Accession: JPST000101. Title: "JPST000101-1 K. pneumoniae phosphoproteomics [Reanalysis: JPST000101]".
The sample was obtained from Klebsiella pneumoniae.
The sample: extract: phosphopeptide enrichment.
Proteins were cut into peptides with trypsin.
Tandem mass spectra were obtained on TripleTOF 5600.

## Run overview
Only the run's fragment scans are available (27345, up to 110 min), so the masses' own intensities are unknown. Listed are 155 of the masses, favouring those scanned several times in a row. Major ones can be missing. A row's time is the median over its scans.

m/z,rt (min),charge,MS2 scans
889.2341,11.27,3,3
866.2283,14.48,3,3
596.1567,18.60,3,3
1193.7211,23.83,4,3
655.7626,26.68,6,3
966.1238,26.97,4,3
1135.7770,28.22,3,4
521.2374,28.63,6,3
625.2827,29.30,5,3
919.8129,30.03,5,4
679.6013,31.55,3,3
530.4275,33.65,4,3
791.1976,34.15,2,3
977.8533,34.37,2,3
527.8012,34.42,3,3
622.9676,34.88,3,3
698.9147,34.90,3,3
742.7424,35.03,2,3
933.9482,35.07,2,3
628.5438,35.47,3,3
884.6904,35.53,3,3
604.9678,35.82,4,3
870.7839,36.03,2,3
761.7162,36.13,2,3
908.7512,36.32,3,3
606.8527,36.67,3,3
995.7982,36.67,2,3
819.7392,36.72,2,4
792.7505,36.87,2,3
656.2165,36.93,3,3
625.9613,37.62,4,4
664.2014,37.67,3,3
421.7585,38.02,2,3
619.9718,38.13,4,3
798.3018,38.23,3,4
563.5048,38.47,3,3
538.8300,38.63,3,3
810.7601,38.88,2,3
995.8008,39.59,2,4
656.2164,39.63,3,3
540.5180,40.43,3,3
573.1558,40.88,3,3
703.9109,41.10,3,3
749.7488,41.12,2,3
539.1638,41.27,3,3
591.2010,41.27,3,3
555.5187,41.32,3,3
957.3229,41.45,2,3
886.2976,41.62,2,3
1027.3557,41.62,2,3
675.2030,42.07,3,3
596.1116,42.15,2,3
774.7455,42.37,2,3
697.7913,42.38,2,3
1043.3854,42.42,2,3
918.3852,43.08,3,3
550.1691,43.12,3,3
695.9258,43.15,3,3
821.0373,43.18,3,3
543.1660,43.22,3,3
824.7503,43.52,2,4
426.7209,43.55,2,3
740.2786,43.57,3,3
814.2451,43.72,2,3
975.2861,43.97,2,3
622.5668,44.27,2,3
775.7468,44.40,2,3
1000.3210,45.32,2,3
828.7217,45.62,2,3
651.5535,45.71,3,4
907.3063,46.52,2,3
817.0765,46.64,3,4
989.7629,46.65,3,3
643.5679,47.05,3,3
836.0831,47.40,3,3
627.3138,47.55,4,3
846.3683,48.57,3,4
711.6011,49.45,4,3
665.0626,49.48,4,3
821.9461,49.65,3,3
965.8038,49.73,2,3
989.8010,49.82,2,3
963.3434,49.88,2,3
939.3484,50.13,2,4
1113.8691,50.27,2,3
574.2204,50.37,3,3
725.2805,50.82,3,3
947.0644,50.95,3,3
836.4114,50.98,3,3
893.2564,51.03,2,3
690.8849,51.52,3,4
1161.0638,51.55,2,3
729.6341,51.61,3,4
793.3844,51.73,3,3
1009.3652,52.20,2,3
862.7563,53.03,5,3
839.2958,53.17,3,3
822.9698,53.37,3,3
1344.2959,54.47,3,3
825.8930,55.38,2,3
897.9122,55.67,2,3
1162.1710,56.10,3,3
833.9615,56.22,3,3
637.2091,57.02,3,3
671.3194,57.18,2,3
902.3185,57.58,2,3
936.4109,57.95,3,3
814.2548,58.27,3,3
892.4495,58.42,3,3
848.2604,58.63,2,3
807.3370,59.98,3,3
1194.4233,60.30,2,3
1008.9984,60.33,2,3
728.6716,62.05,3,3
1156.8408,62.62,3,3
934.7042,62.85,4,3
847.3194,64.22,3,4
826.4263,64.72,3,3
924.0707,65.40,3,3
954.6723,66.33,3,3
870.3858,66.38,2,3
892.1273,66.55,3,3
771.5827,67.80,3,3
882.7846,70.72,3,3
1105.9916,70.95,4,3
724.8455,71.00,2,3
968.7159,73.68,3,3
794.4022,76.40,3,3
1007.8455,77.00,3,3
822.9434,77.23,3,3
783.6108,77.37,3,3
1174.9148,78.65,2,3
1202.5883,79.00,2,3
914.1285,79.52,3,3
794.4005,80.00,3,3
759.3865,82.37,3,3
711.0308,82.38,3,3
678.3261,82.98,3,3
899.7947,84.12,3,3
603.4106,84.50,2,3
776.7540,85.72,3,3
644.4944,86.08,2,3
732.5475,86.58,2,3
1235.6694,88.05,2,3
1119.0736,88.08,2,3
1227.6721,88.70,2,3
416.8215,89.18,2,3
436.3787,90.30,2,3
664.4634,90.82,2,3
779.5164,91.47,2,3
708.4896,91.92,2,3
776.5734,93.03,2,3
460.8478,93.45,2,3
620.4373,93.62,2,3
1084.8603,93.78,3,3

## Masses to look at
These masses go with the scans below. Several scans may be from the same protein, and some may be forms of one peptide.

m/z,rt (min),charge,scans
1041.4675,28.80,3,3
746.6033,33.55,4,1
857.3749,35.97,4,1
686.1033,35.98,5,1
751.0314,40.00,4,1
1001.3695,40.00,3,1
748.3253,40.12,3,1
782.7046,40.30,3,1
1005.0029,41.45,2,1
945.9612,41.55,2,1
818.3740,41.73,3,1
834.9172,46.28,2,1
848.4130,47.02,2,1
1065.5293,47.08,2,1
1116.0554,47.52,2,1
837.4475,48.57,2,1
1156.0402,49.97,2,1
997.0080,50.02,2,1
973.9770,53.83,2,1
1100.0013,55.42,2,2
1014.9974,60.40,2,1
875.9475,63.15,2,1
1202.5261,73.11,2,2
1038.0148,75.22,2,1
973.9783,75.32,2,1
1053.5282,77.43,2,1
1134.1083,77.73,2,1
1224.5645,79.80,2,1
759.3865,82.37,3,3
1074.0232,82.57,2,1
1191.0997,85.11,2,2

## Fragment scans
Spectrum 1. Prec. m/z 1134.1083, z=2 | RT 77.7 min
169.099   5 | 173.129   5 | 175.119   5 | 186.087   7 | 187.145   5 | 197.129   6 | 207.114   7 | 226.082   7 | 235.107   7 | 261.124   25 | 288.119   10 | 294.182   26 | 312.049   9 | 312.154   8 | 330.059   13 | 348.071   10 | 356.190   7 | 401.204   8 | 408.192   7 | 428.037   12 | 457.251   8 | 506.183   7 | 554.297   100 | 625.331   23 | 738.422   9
Possible sequences: {"ITDAYAQNAGIANLLLAPYFK": "probable, 90%"}
Peak assignments:
int(AP): 169.099
int(NA): 186.087
a2: 187.145
b2-18: 197.129
int(AY-28): 207.114
int(AY): 235.107
int(PY): 261.124
int(TDA): 288.119
y2: 294.182
b3-18: 312.154
b4: 401.204
int(PYF): 408.192
y3: 457.251
y4: 554.297
y5: 625.331
y6: 738.422

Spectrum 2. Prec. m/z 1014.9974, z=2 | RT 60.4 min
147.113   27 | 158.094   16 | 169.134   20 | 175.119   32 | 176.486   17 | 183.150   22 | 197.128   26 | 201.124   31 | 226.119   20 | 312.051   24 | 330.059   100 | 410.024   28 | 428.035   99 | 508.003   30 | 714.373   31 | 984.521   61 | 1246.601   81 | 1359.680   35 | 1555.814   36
Possible sequences: {"ASNNSPVIFDVTHALQC[Carbamidomethyl]R": "probable, 90%"}
Peak assignments:
y1-17: 158.094
y1: 175.119
y8: 984.521
y10: 1246.601
y11: 1359.680
y13: 1555.814

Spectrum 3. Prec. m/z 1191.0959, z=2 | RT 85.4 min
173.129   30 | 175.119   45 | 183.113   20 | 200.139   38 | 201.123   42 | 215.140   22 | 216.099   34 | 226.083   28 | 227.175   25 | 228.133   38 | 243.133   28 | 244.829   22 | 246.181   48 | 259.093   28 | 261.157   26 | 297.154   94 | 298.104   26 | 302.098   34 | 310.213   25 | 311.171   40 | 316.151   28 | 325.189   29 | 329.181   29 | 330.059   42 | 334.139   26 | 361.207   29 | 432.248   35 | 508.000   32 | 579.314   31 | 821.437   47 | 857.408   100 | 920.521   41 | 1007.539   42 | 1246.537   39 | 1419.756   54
Possible sequences: {"LADGEEFTVGQNISVELFADVK": "probable, 90%"}
Peak assignments:
y2: 246.181
int(DGE): 302.098
int(SVE): 316.151
int(FAD): 334.139
y3: 361.207
y4: 432.248
y5: 579.314
y7: 821.437
y8: 920.521
y9: 1007.539
y13: 1419.756

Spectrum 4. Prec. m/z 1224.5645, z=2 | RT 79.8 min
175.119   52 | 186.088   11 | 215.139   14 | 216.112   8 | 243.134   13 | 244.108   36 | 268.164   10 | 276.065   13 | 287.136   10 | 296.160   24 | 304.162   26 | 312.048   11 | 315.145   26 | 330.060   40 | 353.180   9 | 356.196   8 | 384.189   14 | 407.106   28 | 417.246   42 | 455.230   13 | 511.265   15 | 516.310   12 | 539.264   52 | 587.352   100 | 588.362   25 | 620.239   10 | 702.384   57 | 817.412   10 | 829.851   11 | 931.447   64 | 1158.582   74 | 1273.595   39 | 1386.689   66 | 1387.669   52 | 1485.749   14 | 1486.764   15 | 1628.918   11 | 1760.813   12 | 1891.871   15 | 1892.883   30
Possible sequences: {"ELAGWMC[Carbamidomethyl]DVLDNINDDAVIER": "confident, 99%"}
Peak assignments:
y1: 175.119
a2: 215.139
int(GW-28): 216.112
b2: 243.134
int(GW): 244.108
int(C[Carbamidomethyl]D): 276.065
y2-17: 287.136
b3-18: 296.160
y2: 304.162
int(AGW): 315.145
b4-18: 353.180
int(MC[Carbamidomethyl]D): 407.106
y3: 417.246
y4: 516.310
b5-18: 539.264
y5: 587.352
y6: 702.384
y7: 817.412
y8: 931.447
y10: 1158.582
y11: 1273.595
y12: 1386.689
y13: 1485.749
y13 13C: 1486.764
y15: 1760.813
y16: 1891.871
y16 13C: 1892.883

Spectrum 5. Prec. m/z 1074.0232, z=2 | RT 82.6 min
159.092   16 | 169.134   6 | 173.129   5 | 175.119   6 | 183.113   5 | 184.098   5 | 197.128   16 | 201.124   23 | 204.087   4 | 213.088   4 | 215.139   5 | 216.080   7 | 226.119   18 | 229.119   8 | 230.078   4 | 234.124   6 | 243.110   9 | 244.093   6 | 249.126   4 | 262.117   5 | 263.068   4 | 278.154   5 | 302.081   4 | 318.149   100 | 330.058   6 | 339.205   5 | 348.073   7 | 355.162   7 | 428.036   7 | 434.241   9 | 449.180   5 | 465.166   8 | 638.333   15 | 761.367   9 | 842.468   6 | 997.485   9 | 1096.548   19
Possible sequences: {"GANFGYDNLVVDMLGFGVMK": "probable, 90%"}
Peak assignments:
b3: 243.110
y2: 278.154
y4: 434.241
y6: 638.333
y9: 997.485
y10: 1096.548

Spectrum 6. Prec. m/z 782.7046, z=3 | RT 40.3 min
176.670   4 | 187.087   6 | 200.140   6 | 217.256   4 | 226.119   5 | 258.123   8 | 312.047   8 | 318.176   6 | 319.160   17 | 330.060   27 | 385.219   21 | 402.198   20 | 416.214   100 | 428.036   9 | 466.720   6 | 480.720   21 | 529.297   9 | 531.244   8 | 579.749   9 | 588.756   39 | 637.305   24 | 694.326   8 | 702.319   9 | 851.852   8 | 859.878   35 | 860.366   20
Possible sequences: {"RLDHDGHETDINAEDVLPGDK": "confident, 99%"}
Peak assignments:
y3: 319.160
b3: 385.219
y4: 416.214
b8^2+: 480.720
y5: 529.297
b9^2+: 531.244
b10-18^2+: 579.749
b10^2+: 588.756
b5: 637.305
b6: 694.326
b12^2+: 702.319
b15^2+: 859.878

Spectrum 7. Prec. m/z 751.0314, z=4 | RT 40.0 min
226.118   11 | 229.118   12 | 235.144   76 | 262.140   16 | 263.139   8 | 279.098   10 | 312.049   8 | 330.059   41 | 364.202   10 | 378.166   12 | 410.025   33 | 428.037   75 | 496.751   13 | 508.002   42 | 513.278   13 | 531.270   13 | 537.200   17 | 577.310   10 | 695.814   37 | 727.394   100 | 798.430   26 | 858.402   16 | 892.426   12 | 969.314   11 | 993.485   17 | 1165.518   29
Possible sequences: {"VYDLEDEDNHQEFTC[Carbamidomethyl]HSDDDC[Carbamidomethyl]DDK": "possible, 60%", "none of these": "possible, 40%"}
Peak assignments:
a2: 235.144
y2: 262.140
b2: 263.139
b3: 378.166
y4: 537.200
y8: 969.314

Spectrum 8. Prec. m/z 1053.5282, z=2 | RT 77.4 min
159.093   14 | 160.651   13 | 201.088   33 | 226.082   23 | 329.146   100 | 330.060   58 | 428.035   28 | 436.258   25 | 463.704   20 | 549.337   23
Possible sequences: {"AEQIWEEGSDEVLALAFAK": "possible, 60%", "none of these": "possible, 40%"}
Peak assignments:
Imm-W: 159.093
b2: 201.088
b3: 329.146
y4: 436.258
y5: 549.337

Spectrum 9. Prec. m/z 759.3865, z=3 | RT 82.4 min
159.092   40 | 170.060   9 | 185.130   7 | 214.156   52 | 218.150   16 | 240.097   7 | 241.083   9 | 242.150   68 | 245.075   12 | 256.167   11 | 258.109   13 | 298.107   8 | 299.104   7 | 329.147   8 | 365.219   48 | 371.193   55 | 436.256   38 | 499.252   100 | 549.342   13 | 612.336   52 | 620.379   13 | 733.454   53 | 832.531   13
Possible sequences: {"[Carbamidomethyl]-LAEQIWEEGSDEVLALAFAK": "likely, 75%", "none of these": "unlikely, 25%"}
Peak assignments:
Imm-W: 159.092
int(LA): 185.130
a2: 214.156
y2: 218.150
int(EQ-18): 240.097
b2: 242.150
int(DE): 245.075
int(ALA): 256.167
int(EQ): 258.109
int(AEQ): 329.147
y3: 365.219
b3: 371.193
y4: 436.256
b4: 499.252
y5: 549.342
b5: 612.336
y6: 620.379
y7: 733.454
y8: 832.531

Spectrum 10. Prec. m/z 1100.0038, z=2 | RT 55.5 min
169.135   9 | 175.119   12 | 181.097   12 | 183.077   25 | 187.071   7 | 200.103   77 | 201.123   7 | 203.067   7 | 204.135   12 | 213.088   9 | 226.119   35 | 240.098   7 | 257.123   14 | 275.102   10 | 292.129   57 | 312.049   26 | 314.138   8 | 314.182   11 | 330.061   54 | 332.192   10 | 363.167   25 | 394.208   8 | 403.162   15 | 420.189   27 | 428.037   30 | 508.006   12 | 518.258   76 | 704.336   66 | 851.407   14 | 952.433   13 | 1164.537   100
Possible sequences: {"AQYQQSITDPDTFWGEQGK": "probable, 90%"}
Peak assignments:
b2-17: 183.077
int(GE): 187.071
b2: 200.103
int(SI): 201.123
y2: 204.135
int(DP): 213.088
int(QQ): 257.123
int(QY): 292.129
y3-18: 314.182
y3: 332.192
b3: 363.167
int(QYQ): 420.189
y5: 518.258
y6: 704.336
y7: 851.407
y10: 1164.537

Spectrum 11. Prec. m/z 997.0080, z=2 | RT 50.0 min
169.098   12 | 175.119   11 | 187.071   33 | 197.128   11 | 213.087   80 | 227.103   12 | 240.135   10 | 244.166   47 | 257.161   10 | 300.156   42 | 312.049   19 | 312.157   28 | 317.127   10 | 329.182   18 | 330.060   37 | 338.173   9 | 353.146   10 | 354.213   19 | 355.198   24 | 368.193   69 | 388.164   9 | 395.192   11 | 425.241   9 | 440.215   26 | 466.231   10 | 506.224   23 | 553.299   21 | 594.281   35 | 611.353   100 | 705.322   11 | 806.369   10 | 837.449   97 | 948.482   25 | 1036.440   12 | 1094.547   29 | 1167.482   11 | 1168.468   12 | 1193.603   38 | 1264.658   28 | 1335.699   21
Possible sequences: {"GEILGGMAAVEQPEPAAQPK": "probable, 90%"}
Peak assignments:
int(PA): 169.098
b2: 187.071
int(PE): 227.103
int(PAA): 240.135
y2: 244.166
b3: 300.156
int(GGMA): 317.127
y3-18: 354.213
y3-17: 355.198
int(PAAQ): 368.193
int(PEPA): 395.192
int(PEPAA): 466.231
y6: 611.353
y8: 837.449
y9-17: 948.482
y10: 1094.547
y11: 1193.603
y12: 1264.658
y13: 1335.699

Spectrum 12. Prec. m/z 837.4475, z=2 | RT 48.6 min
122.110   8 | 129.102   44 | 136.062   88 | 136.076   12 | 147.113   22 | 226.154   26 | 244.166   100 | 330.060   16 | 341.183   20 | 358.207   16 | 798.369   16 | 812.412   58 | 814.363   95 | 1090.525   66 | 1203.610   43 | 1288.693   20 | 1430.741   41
Possible sequences: {"RLENGEDYLLINPK": "probable, 90%"}
Peak assignments:
y1-18: 129.102
Imm-Y: 136.076
y1: 147.113
y2-18: 226.154
y2: 244.166
y3-17: 341.183
y3: 358.207
b7: 814.363
b9: 1090.525
b10: 1203.610
b12: 1430.741

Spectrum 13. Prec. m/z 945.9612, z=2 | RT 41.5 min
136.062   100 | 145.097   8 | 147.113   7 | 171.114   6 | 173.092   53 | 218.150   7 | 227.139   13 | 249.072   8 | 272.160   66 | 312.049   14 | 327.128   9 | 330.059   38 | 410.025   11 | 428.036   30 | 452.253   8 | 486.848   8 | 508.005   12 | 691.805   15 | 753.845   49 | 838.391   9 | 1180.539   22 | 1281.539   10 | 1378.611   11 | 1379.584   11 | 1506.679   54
Possible sequences: {"TAVLPGGDIGGDRDDYAAK": "probable, 90%"}
Peak assignments:
a2: 145.097
y1: 147.113
int(AV): 171.114
b2: 173.092
y2: 218.150
b3: 272.160
int(PGGD): 327.128
y4: 452.253
y15^2+: 753.845
y15: 1506.679

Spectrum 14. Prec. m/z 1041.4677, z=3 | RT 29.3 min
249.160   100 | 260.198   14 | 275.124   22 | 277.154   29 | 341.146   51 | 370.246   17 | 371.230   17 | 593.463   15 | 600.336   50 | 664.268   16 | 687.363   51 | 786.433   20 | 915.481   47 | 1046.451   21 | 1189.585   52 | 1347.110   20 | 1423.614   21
Possible sequences: {"YLTEDASEHSHHHHHDHHEVSPDQIK": "probable, 90%"}
Peak assignments:
a2: 249.160
y2: 260.198
int(HH): 275.124
b2: 277.154
int(PDQ): 341.146
y3-18: 370.246
y3-17: 371.230
y5: 600.336
y6: 687.363
y7: 786.433
y8: 915.481
b9: 1046.451
y10: 1189.585
y24^2+: 1423.614

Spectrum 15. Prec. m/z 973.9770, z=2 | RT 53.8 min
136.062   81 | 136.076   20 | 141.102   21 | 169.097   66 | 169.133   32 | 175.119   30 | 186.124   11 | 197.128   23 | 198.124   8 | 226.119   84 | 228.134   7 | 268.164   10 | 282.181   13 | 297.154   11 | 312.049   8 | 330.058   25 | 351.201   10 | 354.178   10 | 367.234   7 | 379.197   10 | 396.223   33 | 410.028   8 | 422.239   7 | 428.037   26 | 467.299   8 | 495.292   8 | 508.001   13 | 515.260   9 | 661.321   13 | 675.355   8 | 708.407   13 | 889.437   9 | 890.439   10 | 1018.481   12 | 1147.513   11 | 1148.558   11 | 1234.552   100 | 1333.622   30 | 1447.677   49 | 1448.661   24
Possible sequences: {"FAPALNVSEEEVNSGLDR": "probable, 90%"}
Peak assignments:
y1: 175.119
int(PAL): 282.181
int(PALN): 396.223
int(PALNV): 495.292
y6: 661.321
y8: 889.437
y8 13C: 890.439
y9: 1018.481
y10: 1147.513
y11: 1234.552
y12: 1333.622
y13: 1447.677

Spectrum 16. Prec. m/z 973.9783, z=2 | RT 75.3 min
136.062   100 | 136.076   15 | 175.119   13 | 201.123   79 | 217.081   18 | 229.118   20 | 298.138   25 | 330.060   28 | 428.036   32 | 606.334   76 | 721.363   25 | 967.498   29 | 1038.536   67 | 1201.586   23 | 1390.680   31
Possible sequences: {"DLSELSTYAFVDNVAFR": "probable, 90%"}
Peak assignments:
Imm-Y: 136.076
y1: 175.119
a2: 201.123
int(SE): 217.081
b2: 229.118
b3-18: 298.138
y5: 606.334
y6: 721.363
y8: 967.498
y9: 1038.536

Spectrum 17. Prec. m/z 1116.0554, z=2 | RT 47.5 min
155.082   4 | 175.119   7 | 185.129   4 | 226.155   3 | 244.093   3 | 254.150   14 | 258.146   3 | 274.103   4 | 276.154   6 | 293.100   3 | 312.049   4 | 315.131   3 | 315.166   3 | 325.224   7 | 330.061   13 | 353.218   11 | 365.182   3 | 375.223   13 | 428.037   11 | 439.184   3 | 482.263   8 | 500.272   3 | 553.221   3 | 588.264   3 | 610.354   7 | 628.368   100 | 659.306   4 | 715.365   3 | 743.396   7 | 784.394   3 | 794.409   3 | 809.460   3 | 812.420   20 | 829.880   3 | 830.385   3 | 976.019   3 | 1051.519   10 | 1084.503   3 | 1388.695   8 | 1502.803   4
Possible sequences: {"IAAGDTSNLGDTSTLADPGVVEK": "probable, 90%"}
Peak assignments:
int(PG): 155.082
b2: 185.129
int(AGD): 244.093
int(PGV): 254.150
y2-18: 258.146
int(GDT): 274.103
y2: 276.154
int(AAGD): 315.131
int(SNL): 315.166
int(PGVV): 353.218
y3: 375.223
int(PGVVE): 482.263
y6-18: 610.354
y6: 628.368
y7: 743.396
y14: 1388.695

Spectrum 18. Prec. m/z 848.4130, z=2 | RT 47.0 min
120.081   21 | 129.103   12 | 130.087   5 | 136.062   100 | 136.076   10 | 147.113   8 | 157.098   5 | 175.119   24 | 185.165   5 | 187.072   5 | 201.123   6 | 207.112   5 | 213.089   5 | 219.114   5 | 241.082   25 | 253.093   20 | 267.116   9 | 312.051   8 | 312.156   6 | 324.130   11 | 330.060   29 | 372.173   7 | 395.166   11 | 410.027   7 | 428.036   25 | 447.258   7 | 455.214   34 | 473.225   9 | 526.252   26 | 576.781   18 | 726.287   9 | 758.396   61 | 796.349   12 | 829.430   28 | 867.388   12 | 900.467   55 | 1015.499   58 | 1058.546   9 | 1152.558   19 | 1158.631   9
Possible sequences: {"[Acetyl]-TDLTAHDAAPAWQTR": "probable, 90%"}
Peak assignments:
y1: 175.119
int(DA): 187.072
b2-18: 241.082
int(HD): 253.093
int(AHD): 324.130
b3: 372.173
int(AHDA): 395.166
b4-18: 455.214
b4: 473.225
b5-18: 526.252
y10^2+: 576.781
y6: 758.396
b7: 796.349
y7: 829.430
b8: 867.388
y8: 900.467
y9: 1015.499
y10: 1152.558

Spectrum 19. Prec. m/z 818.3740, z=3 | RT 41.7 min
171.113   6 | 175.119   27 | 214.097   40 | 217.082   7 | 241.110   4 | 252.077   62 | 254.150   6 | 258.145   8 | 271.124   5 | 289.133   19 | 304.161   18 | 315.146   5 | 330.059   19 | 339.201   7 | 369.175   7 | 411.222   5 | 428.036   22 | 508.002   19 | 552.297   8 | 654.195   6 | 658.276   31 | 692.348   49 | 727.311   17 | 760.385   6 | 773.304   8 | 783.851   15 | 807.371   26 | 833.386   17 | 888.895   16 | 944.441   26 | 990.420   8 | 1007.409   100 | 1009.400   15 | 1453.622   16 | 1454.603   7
Possible sequences: {"LGSESWQVLSAC[Carbamidomethyl]KPHDC[Carbamidomethyl]GHER": "confident, 99%"}
Peak assignments:
b2: 171.113
y1: 175.119
int(SE): 217.082
y4-17^2+: 241.110
b3: 258.145
int(C[Carbamidomethyl]K): 289.133
y2: 304.161
int(WQ): 315.146
b4-18: 369.175
y5: 658.276
y12^2+: 727.311
y6: 773.304
y13^2+: 783.851
y14^2+: 833.386
y15-17^2+: 888.895
y8: 1007.409
y12: 1453.622

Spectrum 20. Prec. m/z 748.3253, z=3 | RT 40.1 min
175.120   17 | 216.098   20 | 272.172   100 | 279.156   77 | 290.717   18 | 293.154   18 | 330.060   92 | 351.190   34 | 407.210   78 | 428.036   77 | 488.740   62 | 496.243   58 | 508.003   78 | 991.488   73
Possible sequences: {"GRHPHLDYFDAEC[Carbamidomethyl]DEEPR": "probable, 90%"}
Peak assignments:
y1: 175.120
y2: 272.172
b5^2+: 293.154
b3: 351.190
b7^2+: 407.210
b8^2+: 488.740

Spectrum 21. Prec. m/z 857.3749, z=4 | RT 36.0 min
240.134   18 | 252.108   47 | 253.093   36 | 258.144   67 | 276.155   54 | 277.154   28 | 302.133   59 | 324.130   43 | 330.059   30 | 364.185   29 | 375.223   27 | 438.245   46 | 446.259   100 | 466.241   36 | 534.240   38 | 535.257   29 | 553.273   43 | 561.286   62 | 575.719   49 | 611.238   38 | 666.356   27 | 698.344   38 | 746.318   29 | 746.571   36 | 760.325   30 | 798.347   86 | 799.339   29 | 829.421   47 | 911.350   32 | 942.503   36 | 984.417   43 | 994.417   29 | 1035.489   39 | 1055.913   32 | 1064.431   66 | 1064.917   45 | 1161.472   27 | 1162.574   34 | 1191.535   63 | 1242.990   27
Possible sequences: {"LTNHSLYLYGHC[Carbamidomethyl]AEGDC[Carbamidomethyl]REDEHAHDAVEK": "confident, 99%"}
Peak assignments:
int(NH): 252.108
int(HD): 253.093
y2-18: 258.144
y2: 276.155
int(LY): 277.154
int(AHD): 324.130
int(SLY): 364.185
y3: 375.223
a4: 438.245
y4: 446.259
b4: 466.241
b5-18: 535.257
b5: 553.273
y5: 561.286
b6: 666.356
y6: 698.344
y13^2+: 798.347
b7: 829.421
b8: 942.503
y17^2+: 984.417
b25^3+: 994.417
y9: 1035.489
y18-17^2+: 1055.913
y18^2+: 1064.431
y20^2+: 1161.472
b10: 1162.574
y21^2+: 1242.990

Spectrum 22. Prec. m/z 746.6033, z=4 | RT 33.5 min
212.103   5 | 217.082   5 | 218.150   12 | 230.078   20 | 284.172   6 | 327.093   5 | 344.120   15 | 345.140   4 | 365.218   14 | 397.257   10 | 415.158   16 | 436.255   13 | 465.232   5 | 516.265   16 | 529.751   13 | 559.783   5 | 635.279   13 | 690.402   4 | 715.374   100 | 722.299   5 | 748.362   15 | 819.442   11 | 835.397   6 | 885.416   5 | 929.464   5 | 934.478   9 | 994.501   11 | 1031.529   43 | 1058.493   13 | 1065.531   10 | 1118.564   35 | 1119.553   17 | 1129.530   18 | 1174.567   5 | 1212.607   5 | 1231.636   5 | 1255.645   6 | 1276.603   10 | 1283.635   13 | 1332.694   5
Possible sequences: {"NDNAVQHNNQTASEQTLSPDEGHVLHK": "probable, 90%"}
Peak assignments:
int(SE): 217.082
b2: 230.078
y2: 284.172
b3-17: 327.093
b3: 344.120
int(SEQ): 345.140
y3: 397.257
b4: 415.158
y9^2+: 516.265
y10^2+: 559.783
int(PDEGHV): 635.279
y6: 690.402
y7: 819.442
y8: 934.478
y9: 1031.529
y10: 1118.564
y11: 1231.636
y23-17^2+: 1276.603
y12: 1332.694

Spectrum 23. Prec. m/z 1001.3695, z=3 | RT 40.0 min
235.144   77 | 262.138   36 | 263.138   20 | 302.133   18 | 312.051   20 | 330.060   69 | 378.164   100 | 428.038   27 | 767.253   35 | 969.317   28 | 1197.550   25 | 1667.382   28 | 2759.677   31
Possible sequences: {"VYDLEDEDNHQEFTC[Carbamidomethyl]HSDDDC[Carbamidomethyl]DDK with an M+1 precursor": "unlikely, 30%", "VYDLEDEDN[Deamidated]HQEFTC[Carbamidomethyl]HSDDDC[Carbamidomethyl]DDK": "unlikely, 25%", "VYDLEDEDNHQ[Deamidated]EFTC[Carbamidomethyl]HSDDDC[Carbamidomethyl]DDK": "unlikely, 5%", "none of these": "possible, 40%"}
The extra dalton could be deamidation or an isotope peak.
Peak assignments for the leading candidate:
a2: 235.144
y2: 262.138
b2: 263.138
b3: 378.164
y6: 767.253

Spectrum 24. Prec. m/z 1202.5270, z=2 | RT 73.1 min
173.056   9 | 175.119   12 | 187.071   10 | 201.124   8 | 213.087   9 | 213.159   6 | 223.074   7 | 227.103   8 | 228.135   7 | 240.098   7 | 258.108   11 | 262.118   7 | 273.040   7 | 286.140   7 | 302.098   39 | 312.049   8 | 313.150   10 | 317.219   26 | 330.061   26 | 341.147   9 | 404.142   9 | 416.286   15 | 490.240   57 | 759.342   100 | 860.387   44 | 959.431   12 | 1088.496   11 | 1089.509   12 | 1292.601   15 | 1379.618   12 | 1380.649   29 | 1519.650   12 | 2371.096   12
Possible sequences: {"DGEVTDFNFSGFEVTPGDWER": "probable, 90%"}
Peak assignments:
b2: 173.056
y1: 175.119
int(GE): 187.071
int(VT): 201.124
int(FN): 262.118
int(GEV): 286.140
b3: 302.098
y3: 490.240
y6: 759.342
y7: 860.387
y9: 1088.496
y9 13C: 1089.509
y11: 1292.601
y12: 1379.618

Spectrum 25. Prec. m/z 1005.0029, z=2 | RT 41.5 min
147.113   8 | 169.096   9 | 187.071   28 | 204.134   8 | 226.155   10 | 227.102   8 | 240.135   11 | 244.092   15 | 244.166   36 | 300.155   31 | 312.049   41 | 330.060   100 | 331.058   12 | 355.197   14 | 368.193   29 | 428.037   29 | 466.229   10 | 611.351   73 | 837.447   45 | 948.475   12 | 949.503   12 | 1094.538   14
Relative to scan 11, the neutral mass is about 15.99 Da heavier. Recurring here: that scan's b2, b3, y2, y6, y8 and y10.
Possible sequences: {"GEILGGM[Oxidation]AAVEQPEPAAQPK": "probable, 90%"}
Peak assignments:
y1: 147.113
int(PA): 169.096
b2: 187.071
y2-18: 226.155
int(PE): 227.102
int(PAA): 240.135
y2: 244.166
b3: 300.155
y3-17: 355.197
int(PAAQ): 368.193
int(PEPAA): 466.229
y6: 611.351
y8: 837.447
y9-17: 948.475
y10: 1094.538

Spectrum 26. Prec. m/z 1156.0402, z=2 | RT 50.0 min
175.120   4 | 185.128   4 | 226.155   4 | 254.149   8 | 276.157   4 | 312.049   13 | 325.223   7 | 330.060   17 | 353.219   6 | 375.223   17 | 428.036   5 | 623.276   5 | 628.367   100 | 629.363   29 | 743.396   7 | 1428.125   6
Possible sequences: {"IAAGDTSNLGDTS[Phospho]TLADPGVVEK": "unlikely, 20%", "IAAGDTSNLGDTST[Phospho]LADPGVVEK": "unlikely, 10%", "IAAGDTSNLGDT[Phospho]STLADPGVVEK": "unlikely, 10%", "IAAGDTS[Phospho]NLGDTSTLADPGVVEK": "unlikely, 10%", "none of these": "possible, 50%"}
Same sequence; the site is what is uncertain.
Peak assignments for the leading candidate:
b2: 185.128
int(PGV): 254.149
y2: 276.157
int(PGVV): 353.219
y3: 375.223
y6: 628.367
y7: 743.396

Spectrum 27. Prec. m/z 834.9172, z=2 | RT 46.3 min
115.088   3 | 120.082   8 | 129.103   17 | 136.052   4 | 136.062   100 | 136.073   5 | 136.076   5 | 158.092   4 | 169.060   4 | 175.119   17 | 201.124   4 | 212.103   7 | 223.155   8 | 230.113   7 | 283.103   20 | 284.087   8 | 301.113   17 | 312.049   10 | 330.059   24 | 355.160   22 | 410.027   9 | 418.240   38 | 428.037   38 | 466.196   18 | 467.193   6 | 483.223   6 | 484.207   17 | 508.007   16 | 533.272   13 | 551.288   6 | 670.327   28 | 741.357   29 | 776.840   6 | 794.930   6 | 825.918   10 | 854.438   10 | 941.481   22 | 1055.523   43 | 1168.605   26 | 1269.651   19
Possible sequences: {"QGDVTLNSLAHDAATR": "confident, 99%"}
Peak assignments:
a2: 158.092
b2-17: 169.060
y1: 175.119
int(VT): 201.124
b3-18: 283.103
b3-17: 284.087
b3: 301.113
y4: 418.240
b5-18: 483.223
b5-17: 484.207
y5: 533.272
y6: 670.327
y7: 741.357
precursor-18^2+: 825.918
y8: 854.438
y9: 941.481
y10: 1055.523
y11: 1168.605
y12: 1269.651

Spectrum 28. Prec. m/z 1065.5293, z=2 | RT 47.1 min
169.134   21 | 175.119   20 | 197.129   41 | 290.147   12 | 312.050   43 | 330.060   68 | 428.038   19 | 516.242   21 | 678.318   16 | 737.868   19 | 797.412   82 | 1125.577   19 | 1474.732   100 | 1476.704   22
Possible sequences: {"DSSAPVVPHDNTLPLAPEDR": "probable, 90%"}
Peak assignments:
int(PV-28): 169.134
y1: 175.119
int(PV): 197.129
y2: 290.147
y4: 516.242
int(PHDNTL): 678.318
y13^2+: 737.868
y7: 797.412
y13: 1474.732

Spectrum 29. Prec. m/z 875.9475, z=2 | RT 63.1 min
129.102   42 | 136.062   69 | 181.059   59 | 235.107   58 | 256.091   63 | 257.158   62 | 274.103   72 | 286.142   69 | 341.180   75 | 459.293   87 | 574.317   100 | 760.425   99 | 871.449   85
Possible sequences: {"ESGLDFTLQSVDLAQK": "probable, 90%"}
Peak assignments:
y1-18: 129.102
b3-18: 256.091
b3: 274.103
int(GLD): 286.142
y4: 459.293
y5: 574.317
y7: 760.425
y8-17: 871.449

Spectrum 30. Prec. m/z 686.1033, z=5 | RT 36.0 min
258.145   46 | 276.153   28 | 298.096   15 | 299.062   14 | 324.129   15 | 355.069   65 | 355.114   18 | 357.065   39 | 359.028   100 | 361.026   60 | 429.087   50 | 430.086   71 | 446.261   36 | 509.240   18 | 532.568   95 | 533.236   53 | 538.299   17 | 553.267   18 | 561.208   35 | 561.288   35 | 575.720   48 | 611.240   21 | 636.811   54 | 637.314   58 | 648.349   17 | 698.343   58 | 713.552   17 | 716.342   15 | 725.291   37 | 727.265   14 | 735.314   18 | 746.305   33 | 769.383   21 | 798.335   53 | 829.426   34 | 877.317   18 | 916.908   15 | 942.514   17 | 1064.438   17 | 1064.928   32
The same neutral mass as scan 21, at another charge and at about the same time. The peaks in common include scan 21's b7, b8, y2, y4, y5, y6, y13^2+ and y18^2+.
Possible sequences: {"LTNHSLYLYGHC[Carbamidomethyl]AEGDC[Carbamidomethyl]REDEHAHDAVEK": "probable, 90%"}
Peak assignments:
y2-18: 258.145
y2: 276.153
int(AHD): 324.129
y4: 446.261
y9-18^2+: 509.240
y13^3+: 532.568
b5: 553.267
int(DC[Carbamidomethyl]RE): 561.208
y5: 561.288
b6-18: 648.349
y6: 698.343
y7: 769.383
y13^2+: 798.335
b7: 829.426
b8: 942.514
y18^2+: 1064.438

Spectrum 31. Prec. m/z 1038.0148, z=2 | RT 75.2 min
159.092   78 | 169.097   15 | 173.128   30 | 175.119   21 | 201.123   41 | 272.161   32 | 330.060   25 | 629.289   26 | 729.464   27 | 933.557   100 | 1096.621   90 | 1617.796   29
Possible sequences: {"TVAWYDNEYGFVTQLIR": "probable, 90%"}
Peak assignments:
Imm-W: 159.092
a2: 173.128
y1: 175.119
b2: 201.123
b3: 272.161
y6: 729.464
y8: 933.557
y9: 1096.621
y13: 1617.796

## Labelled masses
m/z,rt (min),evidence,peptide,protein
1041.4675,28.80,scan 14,YLTEDASEHSHHHHHDHHEVSPDQIK,silP
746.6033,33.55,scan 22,NDNAVQHNNQTASEQTLSPDEGHVLHK,silP
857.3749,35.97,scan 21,LTNHSLYLYGHC[Carbamidomethyl]AEGDC[Carbamidomethyl]REDEHAHDAVEK,fur
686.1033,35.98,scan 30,LTNHSLYLYGHC[Carbamidomethyl]AEGDC[Carbamidomethyl]REDEHAHDAVEK,fur
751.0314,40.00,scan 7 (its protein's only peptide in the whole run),VYDLEDEDNHQEFTC[Carbamidomethyl]HSDDDC[Carbamidomethyl]DDK (uncertain),"narX, if the peptide is right (rests on one peptide)"
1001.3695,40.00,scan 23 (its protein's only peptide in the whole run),VYDLEDEDNHQEFTC[Carbamidomethyl]HSDDDC[Carbamidomethyl]DDK with an M+1 precursor (only a guess),"narX, if the peptide is right (rests on one peptide)"
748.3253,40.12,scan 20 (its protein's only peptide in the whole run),GRHPHLDYFDAEC[Carbamidomethyl]DEEPR,DUF1998 domain-containing protein (A0A332AZV9) (rests on one peptide)
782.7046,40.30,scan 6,RLDHDGHETDINAEDVLPGDK,silP
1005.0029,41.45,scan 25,GEILGGM[Oxidation]AAVEQPEPAAQPK,rpsC
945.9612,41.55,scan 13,TAVLPGGDIGGDRDDYAAK,glpD
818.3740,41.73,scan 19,LGSESWQVLSAC[Carbamidomethyl]KPHDC[Carbamidomethyl]GHER,ivy
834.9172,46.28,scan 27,QGDVTLNSLAHDAATR,ivy
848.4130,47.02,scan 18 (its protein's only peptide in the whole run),[Acetyl]-TDLTAHDAAPAWQTR,nuoC (rests on one peptide)
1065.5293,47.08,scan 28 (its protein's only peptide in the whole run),DSSAPVVPHDNTLPLAPEDR,AsmA protein (A0A2X3HZY6) (rests on one peptide)
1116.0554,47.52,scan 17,IAAGDTSNLGDTSTLADPGVVEK,acs
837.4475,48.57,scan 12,RLENGEDYLLINPK,gstA
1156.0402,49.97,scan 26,IAAGDTSNLGDTS[Phospho]TLADPGVVEK (only a guess),"acs, if the peptide is right"
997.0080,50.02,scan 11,GEILGGMAAVEQPEPAAQPK,rpsC
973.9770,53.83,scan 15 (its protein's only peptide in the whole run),FAPALNVSEEEVNSGLDR,Acetylornithine/succinyldiaminopimelate aminotransferase (A0A2X3ELI4) (rests on one peptide)
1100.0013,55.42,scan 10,AQYQQSITDPDTFWGEQGK,acs
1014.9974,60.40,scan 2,ASNNSPVIFDVTHALQC[Carbamidomethyl]R,kdsA
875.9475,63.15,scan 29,ESGLDFTLQSVDLAQK,gstA
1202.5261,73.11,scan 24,DGEVTDFNFSGFEVTPGDWER,Phosphofructokinase (A0A422ZHE8)
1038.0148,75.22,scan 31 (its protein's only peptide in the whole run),TVAWYDNEYGFVTQLIR,gapA (rests on one peptide)
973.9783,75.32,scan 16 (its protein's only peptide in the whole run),DLSELSTYAFVDNVAFR,Uncharacterized protein YciO (A0A927E4W8) (rests on one peptide)
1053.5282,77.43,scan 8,AEQIWEEGSDEVLALAFAK (uncertain),"yccJ, if the peptide is right"
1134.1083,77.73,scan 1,ITDAYAQNAGIANLLLAPYFK,gnd
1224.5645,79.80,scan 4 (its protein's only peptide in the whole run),ELAGWMC[Carbamidomethyl]DVLDNINDDAVIER,glyA (rests on one peptide)
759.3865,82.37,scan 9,[Carbamidomethyl]-LAEQIWEEGSDEVLALAFAK (uncertain),"yccJ, if the peptide is right"
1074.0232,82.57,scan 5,GANFGYDNLVVDMLGFGVMK,kdsA
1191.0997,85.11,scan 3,LADGEEFTVGQNISVELFADVK,rplC

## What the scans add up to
- Scans 2 and 5: 2 peptides of 2-dehydro-3-deoxyphosphooctonate aldolase (kdsA, A6TAN5). These scans cover residues 169-188 and 190-207 of its 284 residues.
- Scans 6, 14 and 22: 3 peptides of Cation transporting P-type ATPase (silP, G7RV14). These scans cover residues 17-43, 87-112 and 319-339 of its 829 residues.
- Scans 10 and 17: 2 peptides of Acetyl-coenzyme A synthetase (acs, A0A333IXU4). These scans cover residues 26-44 and 618-640 of its 652 residues. Scan 26 may belong here too.
- Scans 12 and 29: 2 peptides of Glutathione transferase GstA (gstA, A0AAW8AAD1). These scans cover residues 20-49 of its 201 residues.
- Scans 19 and 27: 2 peptides of C-lysozyme inhibitor (ivy, A0A2U0MHC2). These scans cover residues 47-62 and 92-112 of its 175 residues.